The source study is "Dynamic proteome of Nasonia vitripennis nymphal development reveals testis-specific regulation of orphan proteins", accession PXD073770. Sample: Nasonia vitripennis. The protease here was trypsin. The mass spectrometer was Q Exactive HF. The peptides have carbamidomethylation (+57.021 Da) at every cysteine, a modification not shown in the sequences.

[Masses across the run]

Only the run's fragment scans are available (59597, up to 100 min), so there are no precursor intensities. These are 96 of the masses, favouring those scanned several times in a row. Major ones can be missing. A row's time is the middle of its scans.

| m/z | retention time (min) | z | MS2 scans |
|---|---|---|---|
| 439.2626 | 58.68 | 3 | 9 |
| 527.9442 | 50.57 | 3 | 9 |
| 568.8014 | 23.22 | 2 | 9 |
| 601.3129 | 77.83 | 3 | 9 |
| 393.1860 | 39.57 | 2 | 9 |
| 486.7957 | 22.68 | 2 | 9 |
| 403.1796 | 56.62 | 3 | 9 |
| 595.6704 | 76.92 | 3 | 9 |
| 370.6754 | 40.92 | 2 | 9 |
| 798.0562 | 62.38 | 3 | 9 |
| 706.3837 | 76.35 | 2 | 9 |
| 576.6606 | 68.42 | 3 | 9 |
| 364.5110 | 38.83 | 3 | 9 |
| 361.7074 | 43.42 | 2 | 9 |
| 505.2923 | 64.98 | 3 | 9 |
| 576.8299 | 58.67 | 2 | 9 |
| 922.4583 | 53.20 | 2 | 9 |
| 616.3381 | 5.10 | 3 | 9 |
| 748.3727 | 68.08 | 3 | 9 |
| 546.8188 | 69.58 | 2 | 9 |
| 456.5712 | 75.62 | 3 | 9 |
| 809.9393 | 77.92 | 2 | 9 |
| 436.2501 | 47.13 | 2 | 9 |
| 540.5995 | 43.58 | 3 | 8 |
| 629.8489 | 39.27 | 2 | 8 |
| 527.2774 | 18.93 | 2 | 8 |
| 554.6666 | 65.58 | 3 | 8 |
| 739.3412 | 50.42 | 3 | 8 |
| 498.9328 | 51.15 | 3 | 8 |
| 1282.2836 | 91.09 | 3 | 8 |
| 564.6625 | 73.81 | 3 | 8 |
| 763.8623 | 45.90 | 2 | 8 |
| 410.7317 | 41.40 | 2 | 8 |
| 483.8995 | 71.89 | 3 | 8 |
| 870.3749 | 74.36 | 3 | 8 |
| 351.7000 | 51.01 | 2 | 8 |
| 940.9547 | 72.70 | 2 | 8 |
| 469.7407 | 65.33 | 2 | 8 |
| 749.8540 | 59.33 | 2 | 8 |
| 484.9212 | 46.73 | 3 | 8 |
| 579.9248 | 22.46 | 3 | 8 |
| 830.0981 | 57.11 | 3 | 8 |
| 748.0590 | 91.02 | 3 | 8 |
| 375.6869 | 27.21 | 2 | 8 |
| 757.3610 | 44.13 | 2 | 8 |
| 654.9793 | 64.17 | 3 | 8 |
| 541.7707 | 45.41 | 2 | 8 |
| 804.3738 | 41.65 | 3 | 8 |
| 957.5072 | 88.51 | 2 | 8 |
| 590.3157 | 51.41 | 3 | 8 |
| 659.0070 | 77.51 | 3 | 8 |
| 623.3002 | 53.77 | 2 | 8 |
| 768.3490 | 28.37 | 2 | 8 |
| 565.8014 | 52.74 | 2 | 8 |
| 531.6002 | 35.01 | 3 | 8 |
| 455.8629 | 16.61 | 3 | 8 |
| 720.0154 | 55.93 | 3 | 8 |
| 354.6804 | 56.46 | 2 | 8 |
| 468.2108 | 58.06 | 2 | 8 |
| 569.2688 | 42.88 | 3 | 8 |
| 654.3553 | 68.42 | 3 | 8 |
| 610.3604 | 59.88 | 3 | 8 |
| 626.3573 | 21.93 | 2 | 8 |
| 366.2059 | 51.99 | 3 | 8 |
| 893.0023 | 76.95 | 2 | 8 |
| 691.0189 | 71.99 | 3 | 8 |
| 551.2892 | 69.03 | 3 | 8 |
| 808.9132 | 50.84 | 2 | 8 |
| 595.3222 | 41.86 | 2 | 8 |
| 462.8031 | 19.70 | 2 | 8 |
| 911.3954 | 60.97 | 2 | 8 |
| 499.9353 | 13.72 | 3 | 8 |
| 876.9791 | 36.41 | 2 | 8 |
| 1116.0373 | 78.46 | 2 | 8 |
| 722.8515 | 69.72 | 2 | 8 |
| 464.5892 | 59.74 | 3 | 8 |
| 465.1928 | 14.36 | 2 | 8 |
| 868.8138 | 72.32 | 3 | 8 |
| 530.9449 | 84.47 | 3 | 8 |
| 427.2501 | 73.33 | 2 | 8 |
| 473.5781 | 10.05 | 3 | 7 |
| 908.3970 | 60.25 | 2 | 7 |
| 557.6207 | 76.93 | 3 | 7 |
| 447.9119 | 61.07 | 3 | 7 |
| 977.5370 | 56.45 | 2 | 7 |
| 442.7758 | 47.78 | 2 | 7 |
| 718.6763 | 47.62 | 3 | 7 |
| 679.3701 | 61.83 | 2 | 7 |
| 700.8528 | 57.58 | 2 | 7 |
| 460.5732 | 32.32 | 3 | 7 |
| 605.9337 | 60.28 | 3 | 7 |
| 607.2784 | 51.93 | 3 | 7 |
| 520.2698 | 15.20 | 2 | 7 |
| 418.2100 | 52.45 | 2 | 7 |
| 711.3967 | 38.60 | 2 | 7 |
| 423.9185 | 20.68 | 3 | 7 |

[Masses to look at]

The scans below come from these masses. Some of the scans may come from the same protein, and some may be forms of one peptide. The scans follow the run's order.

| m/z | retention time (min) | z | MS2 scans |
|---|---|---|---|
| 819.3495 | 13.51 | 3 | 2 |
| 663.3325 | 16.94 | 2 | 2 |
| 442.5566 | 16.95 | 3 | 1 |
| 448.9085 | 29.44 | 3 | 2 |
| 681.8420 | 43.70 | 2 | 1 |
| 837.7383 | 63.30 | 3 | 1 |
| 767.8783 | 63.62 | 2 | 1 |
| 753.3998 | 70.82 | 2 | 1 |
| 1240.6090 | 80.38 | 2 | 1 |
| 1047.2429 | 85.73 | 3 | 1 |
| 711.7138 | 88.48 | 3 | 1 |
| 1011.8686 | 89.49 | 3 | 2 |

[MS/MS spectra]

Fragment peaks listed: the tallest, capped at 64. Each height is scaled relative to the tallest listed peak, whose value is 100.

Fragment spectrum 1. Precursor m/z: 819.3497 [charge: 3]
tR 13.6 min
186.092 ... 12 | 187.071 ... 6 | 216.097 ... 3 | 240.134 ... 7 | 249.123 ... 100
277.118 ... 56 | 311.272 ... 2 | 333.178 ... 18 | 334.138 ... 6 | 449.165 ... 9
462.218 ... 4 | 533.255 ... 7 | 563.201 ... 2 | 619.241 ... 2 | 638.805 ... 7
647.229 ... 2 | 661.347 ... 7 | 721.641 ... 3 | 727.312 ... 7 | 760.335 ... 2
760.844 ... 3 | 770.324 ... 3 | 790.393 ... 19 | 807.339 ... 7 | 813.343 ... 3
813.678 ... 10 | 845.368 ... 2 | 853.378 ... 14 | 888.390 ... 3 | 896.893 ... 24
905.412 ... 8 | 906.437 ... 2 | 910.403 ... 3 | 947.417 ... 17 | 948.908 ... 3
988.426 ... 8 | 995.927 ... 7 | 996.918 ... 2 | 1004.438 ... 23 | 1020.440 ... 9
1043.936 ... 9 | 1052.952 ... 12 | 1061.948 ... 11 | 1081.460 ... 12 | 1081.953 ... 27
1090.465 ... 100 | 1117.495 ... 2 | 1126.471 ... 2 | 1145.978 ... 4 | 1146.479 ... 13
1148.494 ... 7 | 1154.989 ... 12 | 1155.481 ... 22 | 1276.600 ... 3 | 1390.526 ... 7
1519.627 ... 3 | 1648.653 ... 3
Peak assignments: -
Top hit: unassigned

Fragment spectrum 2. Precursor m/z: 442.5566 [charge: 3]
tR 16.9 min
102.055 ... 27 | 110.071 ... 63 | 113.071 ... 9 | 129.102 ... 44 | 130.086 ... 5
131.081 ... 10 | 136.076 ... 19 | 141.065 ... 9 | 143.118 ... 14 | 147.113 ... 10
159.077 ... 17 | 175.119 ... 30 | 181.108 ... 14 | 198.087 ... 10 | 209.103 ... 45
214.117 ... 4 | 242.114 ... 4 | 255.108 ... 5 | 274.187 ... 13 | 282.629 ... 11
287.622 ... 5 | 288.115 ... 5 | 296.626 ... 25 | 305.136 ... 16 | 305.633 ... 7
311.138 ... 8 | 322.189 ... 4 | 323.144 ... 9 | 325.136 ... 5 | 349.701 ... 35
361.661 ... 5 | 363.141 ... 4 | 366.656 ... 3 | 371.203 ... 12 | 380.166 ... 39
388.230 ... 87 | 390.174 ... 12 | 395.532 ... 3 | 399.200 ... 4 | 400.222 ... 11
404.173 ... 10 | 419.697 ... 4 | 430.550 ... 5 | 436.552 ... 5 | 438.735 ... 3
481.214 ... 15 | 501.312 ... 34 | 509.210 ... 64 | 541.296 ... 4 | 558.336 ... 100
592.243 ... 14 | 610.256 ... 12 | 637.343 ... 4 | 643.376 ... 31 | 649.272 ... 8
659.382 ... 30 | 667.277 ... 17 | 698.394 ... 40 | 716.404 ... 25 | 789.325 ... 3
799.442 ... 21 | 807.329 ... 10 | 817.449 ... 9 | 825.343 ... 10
Peak assignments: 175.119: y1+, 274.187: y2+, 388.230: y3+, 501.312: y4+, 558.336: y5+, 659.382: y6+, 716.404: y7+, 817.449: y8+, 209.103: b2+, 323.144: b3+, 380.166: b4+, 509.210: b5+, 255.108: b5++, 610.256: b6+, 305.633: b6++, 667.277: b7+, 825.343: b9+, 371.203: y3-NH3+, 698.394: y7-H2O+, 349.701: y7-H2O++, 799.442: y8-H2O+, 400.222: y8-H2O++, 305.136: b3-H2O+, 363.141: b4-NH3+, 592.243: b6-H2O+, 296.626: b6-H2O++, 649.272: b7-H2O+, 325.136: b7-H2O++, 807.329: b9-H2O+, 404.173: b9-H2O++, 181.108: a2+, 481.214: a5+, 436.552: p-H2O+++, 131.081: int. TG-CO, 141.065: int. TG-H2O, 159.077: int. TG, 214.117: int. NV, 102.055: immonium E, 110.071: immonium H
Top hit: HANGETGTGINVR
Assignment confidence: very strong, 99%

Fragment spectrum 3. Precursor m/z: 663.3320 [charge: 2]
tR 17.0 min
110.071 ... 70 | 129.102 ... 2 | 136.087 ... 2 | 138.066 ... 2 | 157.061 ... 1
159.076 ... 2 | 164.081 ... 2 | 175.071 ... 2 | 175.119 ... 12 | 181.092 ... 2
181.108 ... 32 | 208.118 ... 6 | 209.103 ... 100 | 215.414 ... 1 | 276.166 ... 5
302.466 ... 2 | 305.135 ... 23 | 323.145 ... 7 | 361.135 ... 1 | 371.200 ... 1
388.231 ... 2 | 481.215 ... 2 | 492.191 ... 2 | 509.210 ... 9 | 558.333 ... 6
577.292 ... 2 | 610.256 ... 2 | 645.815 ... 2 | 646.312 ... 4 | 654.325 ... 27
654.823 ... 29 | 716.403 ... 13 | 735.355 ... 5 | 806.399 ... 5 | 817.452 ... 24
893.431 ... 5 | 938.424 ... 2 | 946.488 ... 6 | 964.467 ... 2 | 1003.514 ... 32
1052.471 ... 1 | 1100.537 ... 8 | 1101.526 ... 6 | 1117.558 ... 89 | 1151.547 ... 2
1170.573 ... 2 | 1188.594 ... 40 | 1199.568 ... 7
The same neutral mass as scan 2, at another charge and at about the same time. Shared peaks include that scan's b3+, b5+, b6+, y1+, y3+, y5+, y7+ and y8+.
Peak assignments: 175.119: y1+, 388.231: y3+, 558.333: y5+, 716.403: y7+, 817.452: y8+, 946.488: y9+, 1003.514: y10+, 1117.558: y11+, 1188.594: y12+, 209.103: b2+, 323.145: b3+, 509.210: b5+, 610.256: b6+, 938.424: b10+, 1052.471: b11+, 1151.547: b12+, 371.200: y3-NH3+, 1100.537: y11-NH3+, 1170.573: y12-H2O+, 305.135: b3-H2O+, 181.108: a2+, 481.215: a5+, 654.325: p-H2O++, 654.823: p-NH3++, 159.076: int. TG, 110.071: immonium H
Top hit: HANGETGTGINVR
Assignment confidence: very strong, 99%

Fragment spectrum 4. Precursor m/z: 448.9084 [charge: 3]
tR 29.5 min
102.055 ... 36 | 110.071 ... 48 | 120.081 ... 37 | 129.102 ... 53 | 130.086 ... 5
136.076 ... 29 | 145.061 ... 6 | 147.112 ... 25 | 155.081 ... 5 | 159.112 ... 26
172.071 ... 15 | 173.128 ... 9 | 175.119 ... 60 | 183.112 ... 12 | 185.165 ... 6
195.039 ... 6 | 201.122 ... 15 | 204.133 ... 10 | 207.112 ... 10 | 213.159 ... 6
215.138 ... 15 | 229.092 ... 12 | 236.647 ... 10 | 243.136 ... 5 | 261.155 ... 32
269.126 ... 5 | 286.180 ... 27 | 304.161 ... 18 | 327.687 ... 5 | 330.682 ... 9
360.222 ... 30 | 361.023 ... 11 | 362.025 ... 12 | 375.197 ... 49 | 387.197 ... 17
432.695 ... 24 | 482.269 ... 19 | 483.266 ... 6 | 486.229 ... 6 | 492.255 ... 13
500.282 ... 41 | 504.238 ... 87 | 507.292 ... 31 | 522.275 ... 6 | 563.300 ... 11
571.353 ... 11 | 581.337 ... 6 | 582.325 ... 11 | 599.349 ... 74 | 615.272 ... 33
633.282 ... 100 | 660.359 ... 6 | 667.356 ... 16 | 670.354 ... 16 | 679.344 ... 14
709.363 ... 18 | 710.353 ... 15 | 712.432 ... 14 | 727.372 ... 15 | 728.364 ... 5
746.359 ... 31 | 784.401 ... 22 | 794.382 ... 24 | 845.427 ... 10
Peak assignments: 175.119: y1+, 304.161: y2+, 375.197: y3+, 504.238: y4+, 633.282: y5+, 746.359: y6+, 845.427: y7+, 145.061: b2+, 387.197: b4+, 500.282: b5+, 599.349: b6+, 712.432: b7+, 486.229: y4-H2O+, 615.272: y5-H2O+, 482.269: b5-H2O+, 581.337: b6-H2O+, 582.325: b6-NH3+, 571.353: a6+, 185.165: int. LV-CO, 213.159: int. LV, 102.055: immonium E
Top hit: GSNKLVLEEAER
Assignment confidence: very strong, 99%

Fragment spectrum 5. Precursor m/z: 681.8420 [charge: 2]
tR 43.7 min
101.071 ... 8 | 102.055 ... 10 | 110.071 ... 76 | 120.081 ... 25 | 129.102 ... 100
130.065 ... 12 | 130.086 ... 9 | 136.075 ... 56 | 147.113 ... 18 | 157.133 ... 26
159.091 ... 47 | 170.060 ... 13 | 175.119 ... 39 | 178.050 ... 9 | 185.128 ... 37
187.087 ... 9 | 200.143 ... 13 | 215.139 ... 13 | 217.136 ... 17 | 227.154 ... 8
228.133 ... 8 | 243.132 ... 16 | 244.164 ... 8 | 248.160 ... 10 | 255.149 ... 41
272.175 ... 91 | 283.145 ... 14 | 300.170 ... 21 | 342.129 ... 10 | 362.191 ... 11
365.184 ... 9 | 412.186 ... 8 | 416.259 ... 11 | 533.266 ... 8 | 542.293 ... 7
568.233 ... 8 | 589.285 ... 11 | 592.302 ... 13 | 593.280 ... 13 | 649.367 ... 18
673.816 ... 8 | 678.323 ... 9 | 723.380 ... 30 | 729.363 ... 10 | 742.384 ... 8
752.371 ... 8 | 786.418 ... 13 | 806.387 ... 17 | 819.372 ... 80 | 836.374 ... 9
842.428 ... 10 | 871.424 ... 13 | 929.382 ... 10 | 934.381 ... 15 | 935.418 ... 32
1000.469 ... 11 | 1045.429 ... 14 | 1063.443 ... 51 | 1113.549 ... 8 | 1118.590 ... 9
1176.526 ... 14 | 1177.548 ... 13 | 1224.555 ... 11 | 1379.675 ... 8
Peak assignments: -
Top hit: unidentified

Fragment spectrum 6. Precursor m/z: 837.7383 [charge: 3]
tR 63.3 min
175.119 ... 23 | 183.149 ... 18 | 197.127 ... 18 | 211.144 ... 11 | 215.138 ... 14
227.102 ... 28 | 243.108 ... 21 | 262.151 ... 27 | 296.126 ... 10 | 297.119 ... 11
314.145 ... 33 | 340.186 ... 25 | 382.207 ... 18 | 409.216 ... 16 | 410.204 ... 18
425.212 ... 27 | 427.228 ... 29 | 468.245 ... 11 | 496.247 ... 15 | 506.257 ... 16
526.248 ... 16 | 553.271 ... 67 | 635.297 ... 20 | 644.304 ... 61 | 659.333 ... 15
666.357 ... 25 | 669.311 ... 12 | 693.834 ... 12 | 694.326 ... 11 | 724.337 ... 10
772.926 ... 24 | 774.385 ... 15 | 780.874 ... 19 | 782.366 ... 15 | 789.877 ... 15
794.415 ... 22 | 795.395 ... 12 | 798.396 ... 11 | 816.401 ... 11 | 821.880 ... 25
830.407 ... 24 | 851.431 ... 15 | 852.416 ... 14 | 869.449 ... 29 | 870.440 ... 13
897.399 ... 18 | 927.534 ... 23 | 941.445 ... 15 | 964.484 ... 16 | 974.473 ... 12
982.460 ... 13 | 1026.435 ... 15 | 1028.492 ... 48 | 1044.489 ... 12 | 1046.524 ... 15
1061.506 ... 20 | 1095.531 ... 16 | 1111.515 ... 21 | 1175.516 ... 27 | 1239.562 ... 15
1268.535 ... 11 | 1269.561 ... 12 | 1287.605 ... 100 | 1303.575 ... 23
Peak assignments: 175.119: y1+, 262.151: y2+, 425.212: y3+, 496.247: y4+, 553.271: y5+, 666.357: y6+, 794.415: y7+, 941.445: y8+, 1028.492: y9+, 1175.516: y10+, 1303.575: y11+, 821.880: y14++, 243.108: b2+, 314.145: b3+, 427.228: b4+, 869.449: b10+, 1095.531: b12+, 964.484: y9-CH4SO+, 1111.515: y10-CH4SO+, 789.877: y14-CH4SO++, 297.119: b3-NH3+, 409.216: b4-H2O+, 410.204: b4-NH3+, 851.431: b10-H2O+, 852.416: b10-NH3+, 816.401: p-CH4SO+++, 227.102: int. PE, 340.186: int. PEI, 468.245: int. PEIQ
Top hit: QNAILSGGGAPEIQM[Oxidation]SM[Oxidation]QLGAYSR
Assignment confidence: very strong, 99%
Likely interfering peptide: EIETYHNLLEGGQEDFESSGAGK, charge 3, m/z 837.39; its peaks: 506.257: y6+, 635.297: y7+, 782.366: y8+, 1026.435: y10+, 1268.535: y13+

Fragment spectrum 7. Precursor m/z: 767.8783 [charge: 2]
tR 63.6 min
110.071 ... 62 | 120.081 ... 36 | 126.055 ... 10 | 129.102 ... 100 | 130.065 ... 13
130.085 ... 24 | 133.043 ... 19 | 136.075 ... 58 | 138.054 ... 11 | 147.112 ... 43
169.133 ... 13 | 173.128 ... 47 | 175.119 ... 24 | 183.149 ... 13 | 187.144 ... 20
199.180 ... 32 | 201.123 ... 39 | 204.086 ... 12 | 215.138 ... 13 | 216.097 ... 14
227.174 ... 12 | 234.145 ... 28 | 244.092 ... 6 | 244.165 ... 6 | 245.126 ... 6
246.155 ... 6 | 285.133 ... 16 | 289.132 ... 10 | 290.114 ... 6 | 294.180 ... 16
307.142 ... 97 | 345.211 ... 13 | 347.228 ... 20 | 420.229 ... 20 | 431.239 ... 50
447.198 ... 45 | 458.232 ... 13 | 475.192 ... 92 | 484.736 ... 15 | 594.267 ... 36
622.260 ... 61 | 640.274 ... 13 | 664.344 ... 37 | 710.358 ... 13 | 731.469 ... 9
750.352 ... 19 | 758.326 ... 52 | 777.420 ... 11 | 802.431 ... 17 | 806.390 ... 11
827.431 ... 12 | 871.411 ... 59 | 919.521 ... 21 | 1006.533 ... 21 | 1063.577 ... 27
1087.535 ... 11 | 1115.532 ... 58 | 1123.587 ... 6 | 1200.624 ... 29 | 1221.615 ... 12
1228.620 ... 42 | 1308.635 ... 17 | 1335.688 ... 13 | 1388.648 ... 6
Peak assignments: 147.112: y1+, 307.142: y2+, 420.229: y3+, 664.344: y5+, 777.420: y6+, 710.358: y11++, 758.326: b6+, 871.411: b7+, 484.736: b8++, 1115.532: b9+, 1228.620: b10+, 1388.648: b11+, 129.102: y1-H2O+, 130.085: y1-NH3+, 289.132: y2-H2O+, 290.114: y2-NH3+, 201.123: a2+, 1087.535: a9+, 1200.624: a10+, 120.081: immonium F, 133.043: immonium C(cam)
Top hit: DIEREDIPFICK
Assignment confidence: strong, 90%

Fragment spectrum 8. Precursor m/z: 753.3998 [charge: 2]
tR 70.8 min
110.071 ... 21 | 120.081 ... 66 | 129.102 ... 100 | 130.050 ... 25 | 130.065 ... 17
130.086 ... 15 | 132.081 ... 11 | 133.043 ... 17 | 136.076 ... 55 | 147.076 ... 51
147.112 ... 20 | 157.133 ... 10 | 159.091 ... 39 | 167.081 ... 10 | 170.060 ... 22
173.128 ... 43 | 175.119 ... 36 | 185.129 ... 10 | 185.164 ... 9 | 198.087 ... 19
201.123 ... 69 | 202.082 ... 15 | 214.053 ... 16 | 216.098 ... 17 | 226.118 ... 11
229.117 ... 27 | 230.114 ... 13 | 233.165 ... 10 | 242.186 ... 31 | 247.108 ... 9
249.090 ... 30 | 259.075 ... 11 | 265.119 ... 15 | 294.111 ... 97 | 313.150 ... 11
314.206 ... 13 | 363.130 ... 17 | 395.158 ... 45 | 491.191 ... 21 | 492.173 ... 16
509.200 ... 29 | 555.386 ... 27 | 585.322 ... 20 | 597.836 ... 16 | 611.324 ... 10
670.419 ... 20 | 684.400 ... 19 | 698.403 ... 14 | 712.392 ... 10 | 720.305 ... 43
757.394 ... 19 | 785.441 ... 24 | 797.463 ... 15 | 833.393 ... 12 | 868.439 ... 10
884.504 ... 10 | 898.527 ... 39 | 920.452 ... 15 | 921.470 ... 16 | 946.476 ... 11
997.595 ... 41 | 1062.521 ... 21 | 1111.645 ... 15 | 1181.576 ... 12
Peak assignments: 147.076: y1+, 294.111: y2+, 395.158: y3+, 509.200: y4+, 201.123: b2+, 314.206: b3+, 555.386: b5+, 670.419: b6+, 785.441: b7+, 898.527: b8+, 997.595: b9+, 1111.645: b10+, 130.050: y1-NH3+, 230.114: y2-CH4SO+, 491.191: y4-H2O+, 492.173: y4-NH3+, 597.836: b11-H2O++, 173.128: a2+, 363.130: int. NTM[Oxidation]
Top hit: SILKIDDIVNTM[Oxidation]Q
Assignment confidence: very strong, 99%

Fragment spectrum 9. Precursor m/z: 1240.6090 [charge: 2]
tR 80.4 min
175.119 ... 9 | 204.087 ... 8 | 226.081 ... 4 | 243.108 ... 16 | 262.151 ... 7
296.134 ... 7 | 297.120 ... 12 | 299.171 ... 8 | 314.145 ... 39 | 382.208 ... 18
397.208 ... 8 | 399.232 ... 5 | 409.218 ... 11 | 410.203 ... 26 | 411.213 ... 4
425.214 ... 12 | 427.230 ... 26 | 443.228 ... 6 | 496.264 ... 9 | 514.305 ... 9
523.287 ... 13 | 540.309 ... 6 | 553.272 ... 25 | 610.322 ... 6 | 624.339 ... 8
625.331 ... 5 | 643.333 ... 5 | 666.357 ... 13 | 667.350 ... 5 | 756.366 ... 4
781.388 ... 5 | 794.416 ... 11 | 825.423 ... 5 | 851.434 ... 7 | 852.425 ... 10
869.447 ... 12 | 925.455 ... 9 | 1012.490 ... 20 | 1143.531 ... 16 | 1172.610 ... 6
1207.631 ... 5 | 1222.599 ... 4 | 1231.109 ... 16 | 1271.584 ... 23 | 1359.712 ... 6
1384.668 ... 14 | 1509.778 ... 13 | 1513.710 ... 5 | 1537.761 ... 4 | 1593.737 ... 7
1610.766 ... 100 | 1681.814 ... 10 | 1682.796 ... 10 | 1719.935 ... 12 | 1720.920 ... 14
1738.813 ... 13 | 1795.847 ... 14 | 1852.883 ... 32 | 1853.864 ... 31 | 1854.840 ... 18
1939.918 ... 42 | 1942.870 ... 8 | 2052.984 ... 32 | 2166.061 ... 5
Peak assignments: 175.119: y1+, 262.151: y2+, 425.214: y3+, 553.272: y5+, 666.357: y6+, 794.416: y7+, 925.455: y8+, 1012.490: y9+, 1143.531: y10+, 1271.584: y11+, 1384.668: y12+, 1513.710: y13+, 1610.766: y14+, 1681.814: y15+, 1738.813: y16+, 1795.847: y17+, 2052.984: y20+, 2166.061: y21+, 243.108: b2+, 314.145: b3+, 427.230: b4+, 540.309: b5+, 869.447: b10+, 1593.737: y14-NH3+, 226.081: b2-NH3+, 296.134: b3-H2O+, 297.120: b3-NH3+, 409.218: b4-H2O+, 410.203: b4-NH3+, 523.287: b5-NH3+, 610.322: b6-NH3+, 781.388: b9-NH3+, 851.434: b10-H2O+, 852.425: b10-NH3+, 399.232: a4+, 1231.109: p-H2O++, 299.171: int. NAI
Top hit: QNAILSGGGAPEIQMSMQLGAYSR picked at isotope +1
Assignment confidence: very strong, 99%

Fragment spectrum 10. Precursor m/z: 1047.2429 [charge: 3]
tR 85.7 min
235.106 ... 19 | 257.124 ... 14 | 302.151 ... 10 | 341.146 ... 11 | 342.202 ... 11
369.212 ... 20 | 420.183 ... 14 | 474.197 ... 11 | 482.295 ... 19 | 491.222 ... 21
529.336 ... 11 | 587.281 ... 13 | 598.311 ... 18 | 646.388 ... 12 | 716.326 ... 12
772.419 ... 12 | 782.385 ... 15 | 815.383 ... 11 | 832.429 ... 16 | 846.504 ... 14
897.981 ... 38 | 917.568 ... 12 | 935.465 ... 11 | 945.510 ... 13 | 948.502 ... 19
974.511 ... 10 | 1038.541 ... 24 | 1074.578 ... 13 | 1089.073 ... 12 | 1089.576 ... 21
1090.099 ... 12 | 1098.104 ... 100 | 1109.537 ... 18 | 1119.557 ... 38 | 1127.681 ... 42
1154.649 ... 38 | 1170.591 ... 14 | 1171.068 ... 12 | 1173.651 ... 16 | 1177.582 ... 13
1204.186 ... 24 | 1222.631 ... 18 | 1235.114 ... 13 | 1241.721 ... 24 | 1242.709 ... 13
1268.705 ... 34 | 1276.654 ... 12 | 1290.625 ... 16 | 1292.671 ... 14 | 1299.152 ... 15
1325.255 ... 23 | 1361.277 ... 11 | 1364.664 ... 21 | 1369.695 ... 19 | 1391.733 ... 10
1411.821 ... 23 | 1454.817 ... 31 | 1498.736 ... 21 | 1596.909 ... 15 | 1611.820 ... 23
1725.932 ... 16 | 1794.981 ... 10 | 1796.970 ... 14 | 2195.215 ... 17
Peak assignments: 646.388: y5+, 846.504: y7+, 1127.681: y10+, 1241.721: y11+, 1411.821: y13+, 1596.909: y15+, 1725.932: y16+, 1796.970: y17+, 2195.215: y21+, 1098.104: y21++, 1154.649: y22++, 1204.186: y23++, 1268.705: y24++, 1325.255: y25++, 235.106: b2+, 420.183: b4+, 491.222: b5+, 832.429: b8+, 945.510: b9+, 1089.576: y21-NH3++, 474.197: b5-NH3+, 587.281: b6-NH3+, 716.326: b7-NH3+, 815.383: b8-NH3+, 257.124: int. ANA, 342.202: int. LEV, 482.295: int. PIATV
Top hit: AYANALEVIPSTLAENAGLNPIATVTELRK
Assignment confidence: very strong, 99%

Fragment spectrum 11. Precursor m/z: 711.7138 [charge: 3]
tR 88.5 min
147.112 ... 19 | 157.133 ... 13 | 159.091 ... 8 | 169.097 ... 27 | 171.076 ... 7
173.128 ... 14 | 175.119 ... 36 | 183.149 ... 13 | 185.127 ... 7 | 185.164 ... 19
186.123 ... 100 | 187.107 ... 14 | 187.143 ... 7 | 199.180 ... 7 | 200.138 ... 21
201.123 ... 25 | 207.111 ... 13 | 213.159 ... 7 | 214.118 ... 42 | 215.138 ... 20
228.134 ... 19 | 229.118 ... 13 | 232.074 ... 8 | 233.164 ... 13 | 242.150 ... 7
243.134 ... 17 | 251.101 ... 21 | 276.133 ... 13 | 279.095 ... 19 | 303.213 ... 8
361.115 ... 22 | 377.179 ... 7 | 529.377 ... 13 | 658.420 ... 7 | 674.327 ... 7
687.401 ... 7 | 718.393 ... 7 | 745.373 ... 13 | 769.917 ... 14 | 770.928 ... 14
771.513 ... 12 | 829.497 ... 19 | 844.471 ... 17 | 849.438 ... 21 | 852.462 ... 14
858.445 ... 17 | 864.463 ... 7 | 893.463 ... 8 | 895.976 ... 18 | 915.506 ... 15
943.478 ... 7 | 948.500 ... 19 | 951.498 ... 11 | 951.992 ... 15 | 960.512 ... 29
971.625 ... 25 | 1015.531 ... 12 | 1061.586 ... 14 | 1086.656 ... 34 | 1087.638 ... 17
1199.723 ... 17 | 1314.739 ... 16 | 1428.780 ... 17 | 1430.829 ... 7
Peak assignments: 175.119: y1+, 303.213: y2+, 529.377: y4+, 658.420: y5+, 771.513: y6+, 971.625: y8+, 1086.656: y9+, 1199.723: y10+, 1314.739: y11+, 1428.780: y12+, 852.462: y14++, 895.976: y15++, 960.512: y16++, 214.118: b2+, 200.138: y3-NH3++, 769.917: y13-H2O++, 951.498: y16-H2O++, 951.992: y16-NH3++, 186.123: a2+, 173.128: int. SL-CO, 201.123: int. SL, 215.138: int. LE-CO, 229.118: int. VE, 243.134: int. LE, 276.133: int. FQ
Top hit: NVESFQNDIDSLLELIKR
Assignment confidence: very strong, 99%

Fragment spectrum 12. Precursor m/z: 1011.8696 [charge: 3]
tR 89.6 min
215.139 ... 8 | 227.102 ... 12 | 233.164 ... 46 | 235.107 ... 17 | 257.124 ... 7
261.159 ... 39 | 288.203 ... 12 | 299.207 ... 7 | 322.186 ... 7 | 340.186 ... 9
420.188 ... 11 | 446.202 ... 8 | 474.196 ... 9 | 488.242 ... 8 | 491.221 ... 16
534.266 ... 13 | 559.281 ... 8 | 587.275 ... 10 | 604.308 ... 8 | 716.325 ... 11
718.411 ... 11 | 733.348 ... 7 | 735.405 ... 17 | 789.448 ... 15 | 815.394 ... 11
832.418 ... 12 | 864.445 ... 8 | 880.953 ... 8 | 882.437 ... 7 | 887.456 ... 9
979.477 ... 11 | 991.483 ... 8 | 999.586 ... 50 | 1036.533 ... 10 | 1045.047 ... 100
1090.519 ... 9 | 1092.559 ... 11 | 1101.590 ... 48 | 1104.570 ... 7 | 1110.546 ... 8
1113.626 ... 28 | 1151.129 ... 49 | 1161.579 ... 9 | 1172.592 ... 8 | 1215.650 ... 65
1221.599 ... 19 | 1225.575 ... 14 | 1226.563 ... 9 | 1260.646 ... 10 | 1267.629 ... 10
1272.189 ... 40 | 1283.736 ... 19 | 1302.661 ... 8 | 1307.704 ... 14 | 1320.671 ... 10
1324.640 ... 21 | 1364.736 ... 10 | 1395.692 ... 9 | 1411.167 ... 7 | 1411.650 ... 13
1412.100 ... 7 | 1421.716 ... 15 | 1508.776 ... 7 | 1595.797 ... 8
Against scan 10, this peptide measures about 106.12 Da lighter. The peaks in common include that scan's b2+, b4+, b5+ and b8+. Moved by the same mass, divided by the ion's charge: that scan's y21++ to 1045.047 (y20++ here), y22++ to 1101.590 (y21++ here), y23++ to 1151.129 (y22++ here), y24++ to 1215.650 (y23++ here), y25++ to 1272.189 (y24++ here).
Peak assignments: 288.203: y2+, 718.411: y6+, 789.448: y7+, 999.586: y9+, 1113.626: y10+, 1283.736: y12+, 1045.047: y20++, 1101.590: y21++, 1151.129: y22++, 1215.650: y23++, 1272.189: y24++, 1307.704: y25++, 1364.736: y26++, 235.107: b2+, 420.188: b4+, 491.221: b5+, 604.308: b6+, 733.348: b7+, 832.418: b8+, 1036.533: y20-NH3++, 474.196: b5-NH3+, 587.275: b6-NH3+, 716.325: b7-NH3+, 815.394: b8-NH3+, 215.139: int. TL, 257.124: int. ANA
Top hit: AYANALEVIPSTLAENAGLNPIATVTELR + a sodium ion in place of a proton (+21.982 Da) (site open)
Assignment confidence: strong, 90%

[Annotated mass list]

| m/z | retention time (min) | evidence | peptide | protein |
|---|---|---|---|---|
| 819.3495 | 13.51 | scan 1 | unassigned | - |
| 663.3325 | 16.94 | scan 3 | HANGETGTGINVR | T-complex protein 1 subunit delta (A0A7M7G3I7) |
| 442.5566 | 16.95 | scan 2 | HANGETGTGINVR | T-complex protein 1 subunit delta (A0A7M7G3I7) |
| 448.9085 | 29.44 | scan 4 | GSNKLVLEEAER | T-complex protein 1 subunit delta (A0A7M7G3I7) |
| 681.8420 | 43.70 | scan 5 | unassigned | - |
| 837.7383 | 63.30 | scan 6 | QNAILSGGGAPEIQM[Oxidation]SM[Oxidation]QLGAYSR | T-complex protein 1 subunit delta (A0A7M7G3I7) |
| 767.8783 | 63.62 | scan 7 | DIEREDIPFICK | T-complex protein 1 subunit delta (A0A7M7G3I7) |
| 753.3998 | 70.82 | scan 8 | SILKIDDIVNTM[Oxidation]Q | T-complex protein 1 subunit delta (A0A7M7G3I7) |
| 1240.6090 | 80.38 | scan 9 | QNAILSGGGAPEIQMSMQLGAYSR picked at isotope +1 | T-complex protein 1 subunit delta (A0A7M7G3I7) |
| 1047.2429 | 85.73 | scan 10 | AYANALEVIPSTLAENAGLNPIATVTELRK | T-complex protein 1 subunit delta (A0A7M7G3I7) |
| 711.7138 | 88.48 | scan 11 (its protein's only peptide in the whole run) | NVESFQNDIDSLLELIKR | Uncharacterized protein (A0A7M7Q1W4) (rests on one peptide) |
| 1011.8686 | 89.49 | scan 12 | AYANALEVIPSTLAENAGLNPIATVTELR plus a sodium ion in place of a proton (+21.982 Da), site not determined | T-complex protein 1 subunit delta (A0A7M7G3I7) |

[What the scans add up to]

- Scans 2, 3, 4, 6, 7, 8, 9, 10 and 12: 7 peptides of T-complex protein 1 subunit delta (100118805, A0A7M7G3I7). These scans cover residues 318-329, 382-393, 408-431, 443-472, 474-486 and 518-530 of its 530 residues.